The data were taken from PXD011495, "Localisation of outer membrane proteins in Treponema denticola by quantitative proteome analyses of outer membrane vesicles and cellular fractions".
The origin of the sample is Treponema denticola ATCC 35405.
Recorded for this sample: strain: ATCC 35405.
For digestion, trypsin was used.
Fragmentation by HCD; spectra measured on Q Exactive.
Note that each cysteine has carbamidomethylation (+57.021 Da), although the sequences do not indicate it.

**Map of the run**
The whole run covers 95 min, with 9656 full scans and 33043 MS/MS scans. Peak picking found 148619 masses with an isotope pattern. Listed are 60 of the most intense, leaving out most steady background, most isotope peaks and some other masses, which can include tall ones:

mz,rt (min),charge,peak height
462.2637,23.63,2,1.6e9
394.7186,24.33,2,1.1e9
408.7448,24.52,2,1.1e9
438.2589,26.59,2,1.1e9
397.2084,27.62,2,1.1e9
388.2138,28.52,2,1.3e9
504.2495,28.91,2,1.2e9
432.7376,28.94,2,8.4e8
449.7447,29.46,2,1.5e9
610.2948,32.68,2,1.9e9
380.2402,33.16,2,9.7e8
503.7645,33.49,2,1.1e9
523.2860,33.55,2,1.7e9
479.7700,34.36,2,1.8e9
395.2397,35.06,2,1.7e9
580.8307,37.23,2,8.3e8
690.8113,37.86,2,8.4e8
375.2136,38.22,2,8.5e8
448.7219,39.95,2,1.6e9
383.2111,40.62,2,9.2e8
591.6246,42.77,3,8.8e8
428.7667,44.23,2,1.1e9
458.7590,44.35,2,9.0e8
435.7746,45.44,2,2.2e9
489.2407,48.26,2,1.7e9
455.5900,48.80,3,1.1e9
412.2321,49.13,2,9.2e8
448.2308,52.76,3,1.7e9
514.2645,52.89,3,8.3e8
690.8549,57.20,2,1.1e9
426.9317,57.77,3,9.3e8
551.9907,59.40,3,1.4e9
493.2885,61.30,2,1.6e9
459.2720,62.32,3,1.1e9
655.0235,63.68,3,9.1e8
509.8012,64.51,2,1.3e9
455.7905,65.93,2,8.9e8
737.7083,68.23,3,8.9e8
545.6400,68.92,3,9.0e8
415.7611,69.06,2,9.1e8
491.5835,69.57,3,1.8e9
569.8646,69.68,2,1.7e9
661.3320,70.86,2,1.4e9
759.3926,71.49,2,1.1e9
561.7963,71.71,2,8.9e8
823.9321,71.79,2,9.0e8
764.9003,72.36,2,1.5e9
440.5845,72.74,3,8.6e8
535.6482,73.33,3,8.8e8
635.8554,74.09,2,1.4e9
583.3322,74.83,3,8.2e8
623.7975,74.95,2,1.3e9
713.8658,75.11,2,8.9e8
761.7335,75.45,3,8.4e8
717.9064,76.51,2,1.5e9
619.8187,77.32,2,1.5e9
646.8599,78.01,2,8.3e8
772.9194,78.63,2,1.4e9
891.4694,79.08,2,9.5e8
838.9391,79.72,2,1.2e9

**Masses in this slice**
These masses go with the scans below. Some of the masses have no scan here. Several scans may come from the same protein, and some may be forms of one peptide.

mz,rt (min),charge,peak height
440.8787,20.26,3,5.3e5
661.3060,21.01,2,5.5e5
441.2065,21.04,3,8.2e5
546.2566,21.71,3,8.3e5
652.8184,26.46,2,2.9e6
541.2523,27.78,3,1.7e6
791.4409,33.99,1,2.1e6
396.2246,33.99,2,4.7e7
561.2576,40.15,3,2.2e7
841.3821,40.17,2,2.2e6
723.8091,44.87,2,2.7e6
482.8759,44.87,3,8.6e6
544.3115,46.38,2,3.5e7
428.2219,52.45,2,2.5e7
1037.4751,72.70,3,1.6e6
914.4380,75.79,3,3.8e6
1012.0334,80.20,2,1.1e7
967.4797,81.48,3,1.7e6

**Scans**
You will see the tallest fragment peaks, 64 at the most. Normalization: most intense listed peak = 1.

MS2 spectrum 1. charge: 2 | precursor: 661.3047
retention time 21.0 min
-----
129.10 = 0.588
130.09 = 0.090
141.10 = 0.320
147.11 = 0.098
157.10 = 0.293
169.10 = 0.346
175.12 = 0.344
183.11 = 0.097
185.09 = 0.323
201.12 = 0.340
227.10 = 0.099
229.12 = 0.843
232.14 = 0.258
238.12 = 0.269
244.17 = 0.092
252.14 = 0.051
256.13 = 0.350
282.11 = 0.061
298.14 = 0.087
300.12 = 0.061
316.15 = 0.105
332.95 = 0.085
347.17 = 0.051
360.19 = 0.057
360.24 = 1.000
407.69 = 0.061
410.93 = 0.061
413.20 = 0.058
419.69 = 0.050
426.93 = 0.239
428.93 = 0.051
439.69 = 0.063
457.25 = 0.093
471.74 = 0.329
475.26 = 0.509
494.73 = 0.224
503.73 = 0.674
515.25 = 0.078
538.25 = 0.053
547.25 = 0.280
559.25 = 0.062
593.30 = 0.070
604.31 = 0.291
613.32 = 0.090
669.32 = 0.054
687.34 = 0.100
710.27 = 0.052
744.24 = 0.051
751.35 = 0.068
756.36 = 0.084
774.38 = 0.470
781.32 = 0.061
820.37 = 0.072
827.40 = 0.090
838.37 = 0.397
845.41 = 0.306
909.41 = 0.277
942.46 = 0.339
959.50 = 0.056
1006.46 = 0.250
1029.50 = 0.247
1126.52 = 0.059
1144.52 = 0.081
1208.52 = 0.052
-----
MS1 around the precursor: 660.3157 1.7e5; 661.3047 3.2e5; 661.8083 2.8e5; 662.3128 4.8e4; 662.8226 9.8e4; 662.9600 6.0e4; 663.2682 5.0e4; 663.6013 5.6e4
Proposed sequence: IDSPASM(+15.99)EN(+0.98)GRK (confidence 0.99)
From: DUF1565 domain-containing protein (TDE_2210, Q73KK8)
Peak assignments:
129.10 y1-H2O
130.09 y1-NH3
141.10 int PA-CO
147.11 y1
157.10 int SP-CO
169.10 int PA
185.09 int SP
201.12 a2
229.12 b2
238.12 int SPA-H2O
256.13 int SPA
282.11 int DSP-H2O
298.14 b3-H2O
300.12 int DSP
316.15 b3
360.24 y3
413.20 b4
419.69 y7++
457.25 y4-H2O
471.74 y9-CH4SO++
475.26 y4
494.73 y9-H2O++
503.73 y9++
515.25 y10-CH4SO++
538.25 y10-H2O++
547.25 y10++
604.31 y5
687.34 y6-CH4SO
751.35 y6
774.38 y7-CH4SO
820.37 y7-H2O
838.37 y7
845.41 y8-CH4SO
909.41 y8
942.46 y9-CH4SO
1006.46 y9
1029.50 y10-CH4SO
1144.52 y11-CH4SO
1208.52 y11

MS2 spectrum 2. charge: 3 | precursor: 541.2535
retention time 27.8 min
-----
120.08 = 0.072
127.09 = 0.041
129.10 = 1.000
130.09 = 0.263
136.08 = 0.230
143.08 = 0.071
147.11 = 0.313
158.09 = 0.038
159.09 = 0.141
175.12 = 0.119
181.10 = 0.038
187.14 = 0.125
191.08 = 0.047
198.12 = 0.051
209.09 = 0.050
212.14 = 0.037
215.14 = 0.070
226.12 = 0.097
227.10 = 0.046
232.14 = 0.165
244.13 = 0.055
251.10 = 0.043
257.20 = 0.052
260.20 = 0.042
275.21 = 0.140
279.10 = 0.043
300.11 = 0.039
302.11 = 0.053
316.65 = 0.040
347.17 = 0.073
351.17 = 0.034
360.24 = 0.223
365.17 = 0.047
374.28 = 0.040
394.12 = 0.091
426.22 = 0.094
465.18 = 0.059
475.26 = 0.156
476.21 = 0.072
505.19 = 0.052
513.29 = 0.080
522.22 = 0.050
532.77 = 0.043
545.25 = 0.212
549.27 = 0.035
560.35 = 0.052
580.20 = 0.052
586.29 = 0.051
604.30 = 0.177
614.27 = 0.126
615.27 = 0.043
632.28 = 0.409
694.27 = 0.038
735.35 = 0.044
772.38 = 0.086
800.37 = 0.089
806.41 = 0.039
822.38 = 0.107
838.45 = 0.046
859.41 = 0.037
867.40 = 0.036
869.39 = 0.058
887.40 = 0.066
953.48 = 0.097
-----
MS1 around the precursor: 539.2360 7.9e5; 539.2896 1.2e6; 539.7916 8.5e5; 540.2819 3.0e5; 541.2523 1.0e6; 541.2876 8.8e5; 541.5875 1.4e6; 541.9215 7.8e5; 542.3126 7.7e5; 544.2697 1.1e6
Against scan 1, this peptide measures about 300.14 Da heavier. Recurring here: scan 1's y1, y3, y4 and y5.
Proposed sequence: CRIDSPASMEN(+0.98)GRK (confidence 0.98)
From: DUF1565 domain-containing protein (TDE_2210, Q73KK8)
Peak assignments:
129.10 y1-H2O
130.09 y1-NH3
147.11 y1
300.11 b2-NH3
316.65 b5++
360.24 y3
365.17 b6++
475.26 y4
545.25 b4
586.29 y5-H2O
604.30 y5
614.27 b5-H2O
632.28 b5
735.35 y6
772.38 a7
800.37 b7
822.38 y7
859.41 a8
869.39 b8-H2O
887.40 b8

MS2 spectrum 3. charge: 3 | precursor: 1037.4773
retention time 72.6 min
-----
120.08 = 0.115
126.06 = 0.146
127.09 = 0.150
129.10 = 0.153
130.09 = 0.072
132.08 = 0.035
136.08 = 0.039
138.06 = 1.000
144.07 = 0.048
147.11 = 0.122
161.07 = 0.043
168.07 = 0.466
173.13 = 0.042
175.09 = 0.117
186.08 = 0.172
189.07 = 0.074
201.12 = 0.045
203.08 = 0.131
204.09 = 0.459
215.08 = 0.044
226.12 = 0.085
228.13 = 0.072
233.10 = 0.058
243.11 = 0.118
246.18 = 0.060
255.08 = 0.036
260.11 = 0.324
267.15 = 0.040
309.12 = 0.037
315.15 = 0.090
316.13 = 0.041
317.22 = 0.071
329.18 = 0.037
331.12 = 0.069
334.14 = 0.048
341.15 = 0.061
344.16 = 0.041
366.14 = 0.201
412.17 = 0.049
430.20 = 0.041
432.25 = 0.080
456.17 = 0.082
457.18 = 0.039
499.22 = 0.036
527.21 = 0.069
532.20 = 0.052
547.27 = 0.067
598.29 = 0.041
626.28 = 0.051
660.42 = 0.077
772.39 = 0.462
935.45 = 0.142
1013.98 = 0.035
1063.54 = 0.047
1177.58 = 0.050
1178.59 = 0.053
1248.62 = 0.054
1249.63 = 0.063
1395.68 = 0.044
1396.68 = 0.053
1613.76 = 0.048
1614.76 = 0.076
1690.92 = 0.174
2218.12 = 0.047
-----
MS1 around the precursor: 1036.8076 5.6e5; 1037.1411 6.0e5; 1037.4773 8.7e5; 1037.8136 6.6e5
Proposed sequence: AMGMNQTMTVQSDVSMFANKYPQDDAVK via the M+3 peak (confidence 0.95)
From: DUF1565 domain-containing protein (TDE_2210, Q73KK8)
Peak assignments:
120.08 F immonium
129.10 y1-H2O
130.09 y1-NH3
136.08 Y immonium
147.11 y1
175.09 a2
203.08 b2
246.18 y2
260.11 b3
317.22 y3
329.18 int TVQ
331.12 int QSD
334.14 int TMT
341.15 int PQD
344.16 int NQT
430.20 int VQSD
432.25 y4
456.17 int PQDD
527.21 int PQDDA
547.27 y5
626.28 int PQDDAV
772.39 y7
935.45 y8
1063.54 y9
1177.58 y10
1178.59 y10 M+1
1248.62 y11
1249.63 y11 M+1
1395.68 y12
1396.68 y12 M+1
1613.76 y14
1614.76 y14 M+1

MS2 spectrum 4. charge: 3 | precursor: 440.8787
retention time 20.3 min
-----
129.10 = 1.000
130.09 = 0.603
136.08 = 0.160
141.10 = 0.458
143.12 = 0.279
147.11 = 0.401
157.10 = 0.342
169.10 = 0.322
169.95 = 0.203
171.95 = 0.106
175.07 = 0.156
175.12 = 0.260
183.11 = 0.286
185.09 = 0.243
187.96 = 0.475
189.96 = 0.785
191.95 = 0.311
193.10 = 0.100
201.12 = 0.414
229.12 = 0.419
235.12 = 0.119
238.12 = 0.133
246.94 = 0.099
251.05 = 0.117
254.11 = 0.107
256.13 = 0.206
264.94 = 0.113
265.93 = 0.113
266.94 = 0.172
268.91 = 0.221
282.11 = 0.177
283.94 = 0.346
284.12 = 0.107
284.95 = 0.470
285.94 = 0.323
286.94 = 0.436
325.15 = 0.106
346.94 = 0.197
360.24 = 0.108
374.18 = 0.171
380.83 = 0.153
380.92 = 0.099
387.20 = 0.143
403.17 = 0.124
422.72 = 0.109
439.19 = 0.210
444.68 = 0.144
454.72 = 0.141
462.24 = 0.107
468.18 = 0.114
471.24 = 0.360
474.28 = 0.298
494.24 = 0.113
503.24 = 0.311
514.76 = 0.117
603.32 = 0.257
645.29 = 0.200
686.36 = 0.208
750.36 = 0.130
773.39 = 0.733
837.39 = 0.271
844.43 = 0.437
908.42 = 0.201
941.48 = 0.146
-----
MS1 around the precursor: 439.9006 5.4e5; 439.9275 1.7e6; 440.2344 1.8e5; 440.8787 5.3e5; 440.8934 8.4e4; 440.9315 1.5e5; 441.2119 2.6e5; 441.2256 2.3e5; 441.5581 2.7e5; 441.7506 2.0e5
Relative to scan 1, the neutral mass is about 0.98 Da lighter. Recurring here: that scan's b2, y1 and y3. Moved by the same mass: that scan's y4 to 474.28, y5 to 603.32, y6 to 750.36, y7 to 837.39, y8 to 908.42.
Proposed sequence: IDSPASM(+15.99)ENGRK (confidence 0.99)
From: DUF1565 domain-containing protein (TDE_2210, Q73KK8)
Peak assignments:
129.10 y1-H2O
130.09 y1-NH3
147.11 y1
201.12 a2
229.12 b2
238.12 int SPA-H2O
256.13 int SPA
360.24 y3
403.17 int PASM(+15.99)
422.72 y8-CH4SO++
454.72 y8++
471.24 y9-CH4SO++
474.28 y4
494.24 y9-H2O++
503.24 y9++
603.32 y5
686.36 y6-CH4SO
750.36 y6
773.39 y7-CH4SO
837.39 y7
844.43 y8-CH4SO
908.42 y8
941.48 y9-CH4SO

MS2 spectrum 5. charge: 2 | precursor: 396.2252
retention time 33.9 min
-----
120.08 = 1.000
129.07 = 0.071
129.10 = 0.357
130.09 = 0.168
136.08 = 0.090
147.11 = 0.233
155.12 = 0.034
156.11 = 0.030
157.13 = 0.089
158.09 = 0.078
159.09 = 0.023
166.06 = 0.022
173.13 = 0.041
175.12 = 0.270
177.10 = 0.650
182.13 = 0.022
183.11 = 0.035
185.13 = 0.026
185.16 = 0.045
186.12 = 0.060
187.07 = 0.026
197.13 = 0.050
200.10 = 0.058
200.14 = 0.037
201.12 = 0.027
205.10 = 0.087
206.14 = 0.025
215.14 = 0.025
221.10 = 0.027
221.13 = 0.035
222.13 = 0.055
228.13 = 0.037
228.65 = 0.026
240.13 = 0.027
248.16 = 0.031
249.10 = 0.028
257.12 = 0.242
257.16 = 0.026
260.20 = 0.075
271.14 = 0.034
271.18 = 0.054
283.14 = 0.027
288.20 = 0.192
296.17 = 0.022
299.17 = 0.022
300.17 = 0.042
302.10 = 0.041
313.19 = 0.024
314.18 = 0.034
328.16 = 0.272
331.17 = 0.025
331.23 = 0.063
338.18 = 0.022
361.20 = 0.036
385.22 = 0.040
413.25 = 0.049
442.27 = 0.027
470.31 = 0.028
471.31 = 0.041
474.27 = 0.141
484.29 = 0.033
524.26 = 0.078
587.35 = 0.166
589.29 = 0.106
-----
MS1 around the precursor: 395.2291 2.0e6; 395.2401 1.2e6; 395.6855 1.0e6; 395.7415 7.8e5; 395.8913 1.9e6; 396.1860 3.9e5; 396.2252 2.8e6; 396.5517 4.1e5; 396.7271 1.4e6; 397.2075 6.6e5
Proposed sequence: GFGAQAIK (confidence 0.95)
From: DUF1565 domain-containing protein (TDE_2210, Q73KK8)
Peak assignments:
120.08 F immonium
129.07 int GA
129.10 y1-H2O
130.09 y1-NH3
147.11 y1
157.13 int AI-CO
177.10 a2
185.13 int AI
200.10 int AQ
205.10 b2
257.12 int GAQ
260.20 y2
271.14 int AQA
313.19 int QAI
328.16 int GAQA
331.23 y3
442.27 y4-NH3
587.35 y6

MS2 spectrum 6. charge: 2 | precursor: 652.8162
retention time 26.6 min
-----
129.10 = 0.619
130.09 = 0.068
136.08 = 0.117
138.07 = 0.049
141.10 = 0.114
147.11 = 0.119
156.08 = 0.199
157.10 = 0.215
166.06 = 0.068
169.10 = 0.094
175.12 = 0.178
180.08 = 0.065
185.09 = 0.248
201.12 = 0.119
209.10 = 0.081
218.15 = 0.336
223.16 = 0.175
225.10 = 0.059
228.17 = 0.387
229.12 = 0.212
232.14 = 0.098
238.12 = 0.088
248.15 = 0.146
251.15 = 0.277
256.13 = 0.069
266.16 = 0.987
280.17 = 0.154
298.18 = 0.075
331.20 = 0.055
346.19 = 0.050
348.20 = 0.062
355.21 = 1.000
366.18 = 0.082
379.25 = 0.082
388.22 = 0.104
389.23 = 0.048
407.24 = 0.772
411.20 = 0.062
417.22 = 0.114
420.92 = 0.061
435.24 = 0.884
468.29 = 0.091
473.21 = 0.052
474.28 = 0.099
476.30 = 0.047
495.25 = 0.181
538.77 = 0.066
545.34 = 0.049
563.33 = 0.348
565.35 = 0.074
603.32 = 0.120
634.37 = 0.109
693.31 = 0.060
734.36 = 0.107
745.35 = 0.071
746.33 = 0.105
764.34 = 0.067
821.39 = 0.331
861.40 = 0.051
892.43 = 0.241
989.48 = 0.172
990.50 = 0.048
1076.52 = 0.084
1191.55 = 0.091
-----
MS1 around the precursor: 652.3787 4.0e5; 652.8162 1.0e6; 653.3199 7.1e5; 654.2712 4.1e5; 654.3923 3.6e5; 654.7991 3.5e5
Compared with scan 4, the neutral mass is about 16.00 Da lighter. Shared peaks include scan 4's b2, y1, y4 and y5. Shifted by that mass, divided by the ion's charge: scan 4's y6 to 734.36, y7 to 821.39, y8 to 892.43, y9++ to 495.25.
Proposed sequence: IDSPASMENGRK (confidence 0.99)
From: DUF1565 domain-containing protein (TDE_2210, Q73KK8)
Peak assignments:
129.10 y1-H2O
130.09 y1-NH3
147.11 y1
201.12 a2
229.12 b2
411.20 y7++
474.28 y4
495.25 y9++
538.77 y10++
603.32 y5
734.36 y6
821.39 y7
892.43 y8
989.48 y9
1076.52 y10
1191.55 y11

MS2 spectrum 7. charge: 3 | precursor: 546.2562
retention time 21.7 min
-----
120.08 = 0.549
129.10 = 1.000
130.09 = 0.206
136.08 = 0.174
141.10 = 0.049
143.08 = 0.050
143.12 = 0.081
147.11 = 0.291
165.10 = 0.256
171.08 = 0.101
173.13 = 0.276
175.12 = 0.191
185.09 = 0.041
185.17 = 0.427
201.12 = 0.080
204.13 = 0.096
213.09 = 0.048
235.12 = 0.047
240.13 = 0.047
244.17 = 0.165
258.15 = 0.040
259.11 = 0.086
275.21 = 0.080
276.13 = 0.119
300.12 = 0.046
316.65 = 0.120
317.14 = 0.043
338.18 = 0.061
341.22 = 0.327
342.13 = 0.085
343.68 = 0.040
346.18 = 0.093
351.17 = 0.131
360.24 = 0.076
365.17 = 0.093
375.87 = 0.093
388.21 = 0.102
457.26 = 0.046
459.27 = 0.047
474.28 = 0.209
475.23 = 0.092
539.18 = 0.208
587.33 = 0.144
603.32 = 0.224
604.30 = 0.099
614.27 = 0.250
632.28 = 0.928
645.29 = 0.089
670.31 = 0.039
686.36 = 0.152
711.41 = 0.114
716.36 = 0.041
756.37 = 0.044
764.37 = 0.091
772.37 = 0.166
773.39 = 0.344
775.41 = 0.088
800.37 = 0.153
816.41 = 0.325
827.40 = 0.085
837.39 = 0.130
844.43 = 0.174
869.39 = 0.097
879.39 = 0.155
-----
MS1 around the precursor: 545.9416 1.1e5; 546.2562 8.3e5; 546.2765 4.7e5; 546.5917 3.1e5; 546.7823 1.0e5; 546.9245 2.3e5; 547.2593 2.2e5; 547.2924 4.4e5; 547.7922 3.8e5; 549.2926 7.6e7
Compared with scan 4, the neutral mass is about 316.13 Da heavier. Shared peaks include scan 4's y1, y3, y4, y5 and y7.
Proposed sequence: CRIDSPASM(+15.99)ENGRK (confidence 0.99)
From: DUF1565 domain-containing protein (TDE_2210, Q73KK8)
Peak assignments:
129.10 y1-H2O
130.09 y1-NH3
147.11 y1
300.12 b2-NH3
316.65 b5++
317.14 b2
360.24 y3
365.17 b6++
457.26 y4-NH3
474.28 y4
603.32 y5
614.27 b5-H2O
632.28 b5
686.36 y6-CH4SO
772.37 a7
800.37 b7
837.39 y7
844.43 y8-CH4SO
869.39 b8-H2O

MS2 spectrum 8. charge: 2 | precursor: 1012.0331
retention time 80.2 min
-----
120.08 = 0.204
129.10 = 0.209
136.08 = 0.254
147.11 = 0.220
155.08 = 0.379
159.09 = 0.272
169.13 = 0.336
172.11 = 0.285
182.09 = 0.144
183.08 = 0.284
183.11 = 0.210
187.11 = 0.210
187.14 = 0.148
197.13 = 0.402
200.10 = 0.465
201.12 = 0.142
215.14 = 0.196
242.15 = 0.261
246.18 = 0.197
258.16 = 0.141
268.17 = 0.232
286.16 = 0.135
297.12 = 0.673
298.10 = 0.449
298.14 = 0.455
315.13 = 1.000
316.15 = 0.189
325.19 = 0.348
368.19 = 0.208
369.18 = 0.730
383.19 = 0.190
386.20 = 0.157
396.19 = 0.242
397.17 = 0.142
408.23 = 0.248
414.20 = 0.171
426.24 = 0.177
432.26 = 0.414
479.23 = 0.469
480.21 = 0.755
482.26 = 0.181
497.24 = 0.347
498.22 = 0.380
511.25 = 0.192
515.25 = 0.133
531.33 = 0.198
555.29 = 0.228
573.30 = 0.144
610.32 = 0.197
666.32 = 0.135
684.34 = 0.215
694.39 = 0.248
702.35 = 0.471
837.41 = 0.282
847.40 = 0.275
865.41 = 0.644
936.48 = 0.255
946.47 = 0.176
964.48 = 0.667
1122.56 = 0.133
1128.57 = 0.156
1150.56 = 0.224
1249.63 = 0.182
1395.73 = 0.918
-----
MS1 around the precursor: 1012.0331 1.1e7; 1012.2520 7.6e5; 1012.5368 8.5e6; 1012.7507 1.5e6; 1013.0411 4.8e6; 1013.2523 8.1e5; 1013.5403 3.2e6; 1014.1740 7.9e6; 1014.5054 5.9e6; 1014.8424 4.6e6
Proposed sequence: QADVTLPGLGTFEYVWVK (confidence 0.99)
From: DUF1565 domain-containing protein (TDE_2210, Q73KK8)
Peak assignments:
120.08 F immonium
129.10 y1-H2O
136.08 Y immonium
147.11 y1
155.08 int PG
159.09 W immonium
172.11 a2
182.09 b2-H2O
183.08 b2-NH3
183.11 int VT-H2O
187.14 int TL-CO
197.13 int TL-H2O
200.10 b2
201.12 int VT
215.14 int TL
246.18 y2
268.17 int LPG
297.12 b3-H2O
298.10 b3-NH3
298.14 int DVT-H2O
315.13 b3
316.15 int DVT
325.19 int PGLG
386.20 a4
396.19 b4-H2O
397.17 b4-NH3
414.20 b4
426.24 int PGLGT
432.26 y3
497.24 b5-H2O
498.22 b5-NH3
515.25 b5
531.33 y4
573.30 int PGLGTF
610.32 b6-H2O
694.39 y5
1128.57 y9
1395.73 y12

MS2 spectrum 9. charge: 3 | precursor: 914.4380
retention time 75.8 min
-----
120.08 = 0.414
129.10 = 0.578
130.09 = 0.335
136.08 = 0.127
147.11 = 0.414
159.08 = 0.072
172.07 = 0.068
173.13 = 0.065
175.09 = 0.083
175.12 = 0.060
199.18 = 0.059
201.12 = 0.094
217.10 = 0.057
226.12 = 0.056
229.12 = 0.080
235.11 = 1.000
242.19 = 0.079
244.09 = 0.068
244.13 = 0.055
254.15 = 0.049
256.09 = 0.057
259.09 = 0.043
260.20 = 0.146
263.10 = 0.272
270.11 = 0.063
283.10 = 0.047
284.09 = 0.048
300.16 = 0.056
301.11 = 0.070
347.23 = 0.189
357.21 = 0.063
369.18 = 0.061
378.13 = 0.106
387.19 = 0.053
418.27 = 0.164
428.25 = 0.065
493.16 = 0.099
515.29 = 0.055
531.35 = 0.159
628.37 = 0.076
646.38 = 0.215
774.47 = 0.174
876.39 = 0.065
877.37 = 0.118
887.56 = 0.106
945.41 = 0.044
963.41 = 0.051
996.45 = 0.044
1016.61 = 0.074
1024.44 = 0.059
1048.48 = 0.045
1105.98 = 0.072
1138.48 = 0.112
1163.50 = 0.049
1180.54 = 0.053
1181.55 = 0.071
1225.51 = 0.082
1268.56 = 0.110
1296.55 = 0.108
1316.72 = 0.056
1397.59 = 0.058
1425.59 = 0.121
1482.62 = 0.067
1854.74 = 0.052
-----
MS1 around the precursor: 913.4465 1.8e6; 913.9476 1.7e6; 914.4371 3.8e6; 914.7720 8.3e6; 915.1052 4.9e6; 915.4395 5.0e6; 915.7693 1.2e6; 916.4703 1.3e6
Proposed sequence: DFDDLDRFNSAEGNEELKDIASLK (confidence 0.99)
From: DUF1565 domain-containing protein (TDE_2210, Q73KK8)
Peak assignments:
120.08 F immonium
129.10 y1-H2O
130.09 y1-NH3
147.11 y1
159.08 int SA
172.07 int GN
201.12 y4-NH3++
229.12 int DL
235.11 a2
242.19 y2-H2O
244.09 int NE
244.13 int KD
259.09 int EE
260.20 y2
263.10 b2
283.10 int EGN-H2O
300.16 int DIA
301.11 int EGN
347.23 y3
357.21 int LKD
378.13 b3
387.19 int DIAS
418.27 y4
428.25 int KDIA
493.16 b4
531.35 y5
628.37 y6-H2O
646.38 y6
774.47 y7
877.37 b7
887.56 y8
996.45 a8
1016.61 y9
1024.44 b8
1105.98 b19++
1138.48 b9
1225.51 b10
1268.56 a11
1296.55 b11
1316.72 y12
1397.59 a12
1425.59 b12
1482.62 b13
1854.74 b16

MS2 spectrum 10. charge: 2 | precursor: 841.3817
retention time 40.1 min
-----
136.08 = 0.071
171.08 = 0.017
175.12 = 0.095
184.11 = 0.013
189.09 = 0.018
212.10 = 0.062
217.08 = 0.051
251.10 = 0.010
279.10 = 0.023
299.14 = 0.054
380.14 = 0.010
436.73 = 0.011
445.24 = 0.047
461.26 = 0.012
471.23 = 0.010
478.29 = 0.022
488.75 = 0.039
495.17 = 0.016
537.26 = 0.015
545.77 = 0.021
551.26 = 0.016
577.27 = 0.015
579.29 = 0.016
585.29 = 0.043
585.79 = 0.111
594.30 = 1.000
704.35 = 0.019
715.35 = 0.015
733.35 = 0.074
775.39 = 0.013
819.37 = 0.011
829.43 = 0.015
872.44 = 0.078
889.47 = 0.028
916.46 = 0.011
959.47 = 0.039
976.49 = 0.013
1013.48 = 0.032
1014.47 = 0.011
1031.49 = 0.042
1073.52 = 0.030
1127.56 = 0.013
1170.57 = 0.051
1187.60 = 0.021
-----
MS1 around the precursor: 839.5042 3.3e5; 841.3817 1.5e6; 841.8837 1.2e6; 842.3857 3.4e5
Proposed sequence: TDYDPNSPANEFRR (confidence 0.99)
From: DUF1565 domain-containing protein (TDE_2210, Q73KK8)
Peak assignments:
136.08 Y immonium
175.12 y1
189.09 a2
212.10 int PN
217.08 b2
251.10 int DY-CO
279.10 int DY
299.14 int PNS
380.14 b3
436.73 y7-NH3++
445.24 y7++
461.26 y3-NH3
478.29 y3
488.75 y8++
495.17 b4
537.26 y9-NH3++
545.77 y9++
585.29 y10-H2O++
585.79 y10-NH3++
594.30 y10++
704.35 y5-NH3
715.35 int PANEFR
733.35 y12++
775.39 y6-NH3
872.44 y7-NH3
889.47 y7
959.47 y8-NH3
976.49 y8
1073.52 y9-NH3
1170.57 y10-NH3
1187.60 y10

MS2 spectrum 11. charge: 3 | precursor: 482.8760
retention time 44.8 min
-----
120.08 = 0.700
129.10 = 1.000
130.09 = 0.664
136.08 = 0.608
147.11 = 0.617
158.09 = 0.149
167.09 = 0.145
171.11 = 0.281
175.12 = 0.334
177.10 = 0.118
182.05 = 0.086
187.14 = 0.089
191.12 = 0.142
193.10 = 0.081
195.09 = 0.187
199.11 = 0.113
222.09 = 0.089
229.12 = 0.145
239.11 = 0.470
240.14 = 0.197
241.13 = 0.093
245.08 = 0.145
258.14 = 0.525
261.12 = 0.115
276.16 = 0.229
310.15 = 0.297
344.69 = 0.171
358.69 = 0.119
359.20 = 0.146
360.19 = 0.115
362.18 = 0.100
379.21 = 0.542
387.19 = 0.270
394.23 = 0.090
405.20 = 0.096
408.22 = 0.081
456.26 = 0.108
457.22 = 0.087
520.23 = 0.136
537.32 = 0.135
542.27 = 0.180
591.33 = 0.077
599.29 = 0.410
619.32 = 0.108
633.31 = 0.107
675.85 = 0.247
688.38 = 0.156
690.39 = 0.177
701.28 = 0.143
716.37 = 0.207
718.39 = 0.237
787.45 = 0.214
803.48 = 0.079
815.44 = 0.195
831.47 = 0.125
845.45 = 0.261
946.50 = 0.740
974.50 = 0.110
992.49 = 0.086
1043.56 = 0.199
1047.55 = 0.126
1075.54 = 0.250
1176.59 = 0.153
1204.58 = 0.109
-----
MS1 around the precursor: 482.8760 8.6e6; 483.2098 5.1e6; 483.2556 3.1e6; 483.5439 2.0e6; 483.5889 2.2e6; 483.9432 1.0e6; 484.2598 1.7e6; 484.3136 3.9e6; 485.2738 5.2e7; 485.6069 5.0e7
Proposed sequence: THAFEDM(+15.99)GYGFR (confidence 0.99)
From: DUF1565 domain-containing protein (TDE_2210, Q73KK8)
Peak assignments:
120.08 F immonium
136.08 Y immonium
158.09 y1-NH3
175.12 y1
239.11 b2
310.15 b3
362.18 y3-NH3
379.21 y3
457.22 b4
542.27 y4
599.29 y5
701.28 b6

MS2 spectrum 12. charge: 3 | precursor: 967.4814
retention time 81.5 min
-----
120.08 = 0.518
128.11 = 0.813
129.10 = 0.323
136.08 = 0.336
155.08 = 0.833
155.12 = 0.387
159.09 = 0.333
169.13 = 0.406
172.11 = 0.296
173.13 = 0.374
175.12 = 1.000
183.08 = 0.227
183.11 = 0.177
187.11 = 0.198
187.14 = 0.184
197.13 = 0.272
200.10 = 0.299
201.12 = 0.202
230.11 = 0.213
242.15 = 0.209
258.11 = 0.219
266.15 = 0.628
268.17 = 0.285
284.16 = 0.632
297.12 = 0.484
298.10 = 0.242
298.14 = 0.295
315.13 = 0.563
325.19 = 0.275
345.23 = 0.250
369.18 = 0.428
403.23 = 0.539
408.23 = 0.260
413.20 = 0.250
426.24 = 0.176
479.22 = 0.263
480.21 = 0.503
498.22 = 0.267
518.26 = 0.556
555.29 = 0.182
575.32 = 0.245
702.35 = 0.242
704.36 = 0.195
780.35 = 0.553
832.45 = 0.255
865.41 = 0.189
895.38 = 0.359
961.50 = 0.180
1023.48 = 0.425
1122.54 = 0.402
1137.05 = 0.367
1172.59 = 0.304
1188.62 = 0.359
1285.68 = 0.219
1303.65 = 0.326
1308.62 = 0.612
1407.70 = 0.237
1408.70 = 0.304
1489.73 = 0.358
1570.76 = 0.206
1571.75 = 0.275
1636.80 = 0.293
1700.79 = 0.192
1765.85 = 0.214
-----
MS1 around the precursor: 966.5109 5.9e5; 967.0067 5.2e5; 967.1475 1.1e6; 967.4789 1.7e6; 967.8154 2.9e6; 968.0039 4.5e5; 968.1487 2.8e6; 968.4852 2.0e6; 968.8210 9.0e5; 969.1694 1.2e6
Proposed sequence: QADVTLPGLGTFEYVWVKDFDDLDR via the M+1 peak (confidence 0.99)
From: DUF1565 domain-containing protein (TDE_2210, Q73KK8)
Peak assignments:
120.08 F immonium
136.08 Y immonium
159.09 W immonium
172.11 a2
175.12 y1
183.08 b2-NH3
200.10 b2
268.17 int LPG
297.12 b3-H2O
298.10 b3-NH3
315.13 b3
325.19 int PGLG
403.23 y3
426.24 int PGLGT
498.22 b5-NH3
518.26 y4
704.36 y11++
780.35 y6
895.38 y7
1023.48 y8
1122.54 y9
1308.62 y10
1407.70 y11
1408.70 y11 M+1
1570.76 y12

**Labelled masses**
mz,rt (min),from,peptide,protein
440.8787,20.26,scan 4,IDSPASM(+15.99)ENGRK,DUF1565 domain-containing protein (Q73KK8)
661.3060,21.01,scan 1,IDSPASM(+15.99)EN(+0.98)GRK,DUF1565 domain-containing protein (Q73KK8)
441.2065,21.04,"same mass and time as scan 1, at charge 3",IDSPASM(+15.99)EN(+0.98)GRK,DUF1565 domain-containing protein (Q73KK8)
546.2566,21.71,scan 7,CRIDSPASM(+15.99)ENGRK,DUF1565 domain-containing protein (Q73KK8)
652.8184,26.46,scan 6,IDSPASMENGRK,DUF1565 domain-containing protein (Q73KK8)
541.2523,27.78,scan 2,CRIDSPASMEN(+0.98)GRK,DUF1565 domain-containing protein (Q73KK8)
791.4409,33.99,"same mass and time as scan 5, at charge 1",GFGAQAIK,DUF1565 domain-containing protein (Q73KK8)
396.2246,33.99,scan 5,GFGAQAIK,DUF1565 domain-containing protein (Q73KK8)
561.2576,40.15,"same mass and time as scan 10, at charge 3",TDYDPNSPANEFRR,DUF1565 domain-containing protein (Q73KK8)
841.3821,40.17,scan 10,TDYDPNSPANEFRR,DUF1565 domain-containing protein (Q73KK8)
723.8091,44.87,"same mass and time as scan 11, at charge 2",THAFEDM(+15.99)GYGFR,DUF1565 domain-containing protein (Q73KK8)
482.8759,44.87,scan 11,THAFEDM(+15.99)GYGFR,DUF1565 domain-containing protein (Q73KK8)
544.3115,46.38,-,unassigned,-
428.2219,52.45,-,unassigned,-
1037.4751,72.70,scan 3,AMGMNQTMTVQSDVSMFANKYPQDDAVK via the M+3 peak,DUF1565 domain-containing protein (Q73KK8)
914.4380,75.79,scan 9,DFDDLDRFNSAEGNEELKDIASLK,DUF1565 domain-containing protein (Q73KK8)
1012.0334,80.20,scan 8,QADVTLPGLGTFEYVWVK,DUF1565 domain-containing protein (Q73KK8)
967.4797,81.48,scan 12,QADVTLPGLGTFEYVWVKDFDDLDR via the M+1 peak,DUF1565 domain-containing protein (Q73KK8)

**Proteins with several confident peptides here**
- Scans 1, 2, 3, 4, 5, 6, 7, 8, 9, 10, 11 and 12: 9 peptides of DUF1565 domain-containing protein (TDE_2210, Q73KK8). These scans cover residues 257-268, 293-306, 319-360, 380-421 and 428-435 of its 435 residues.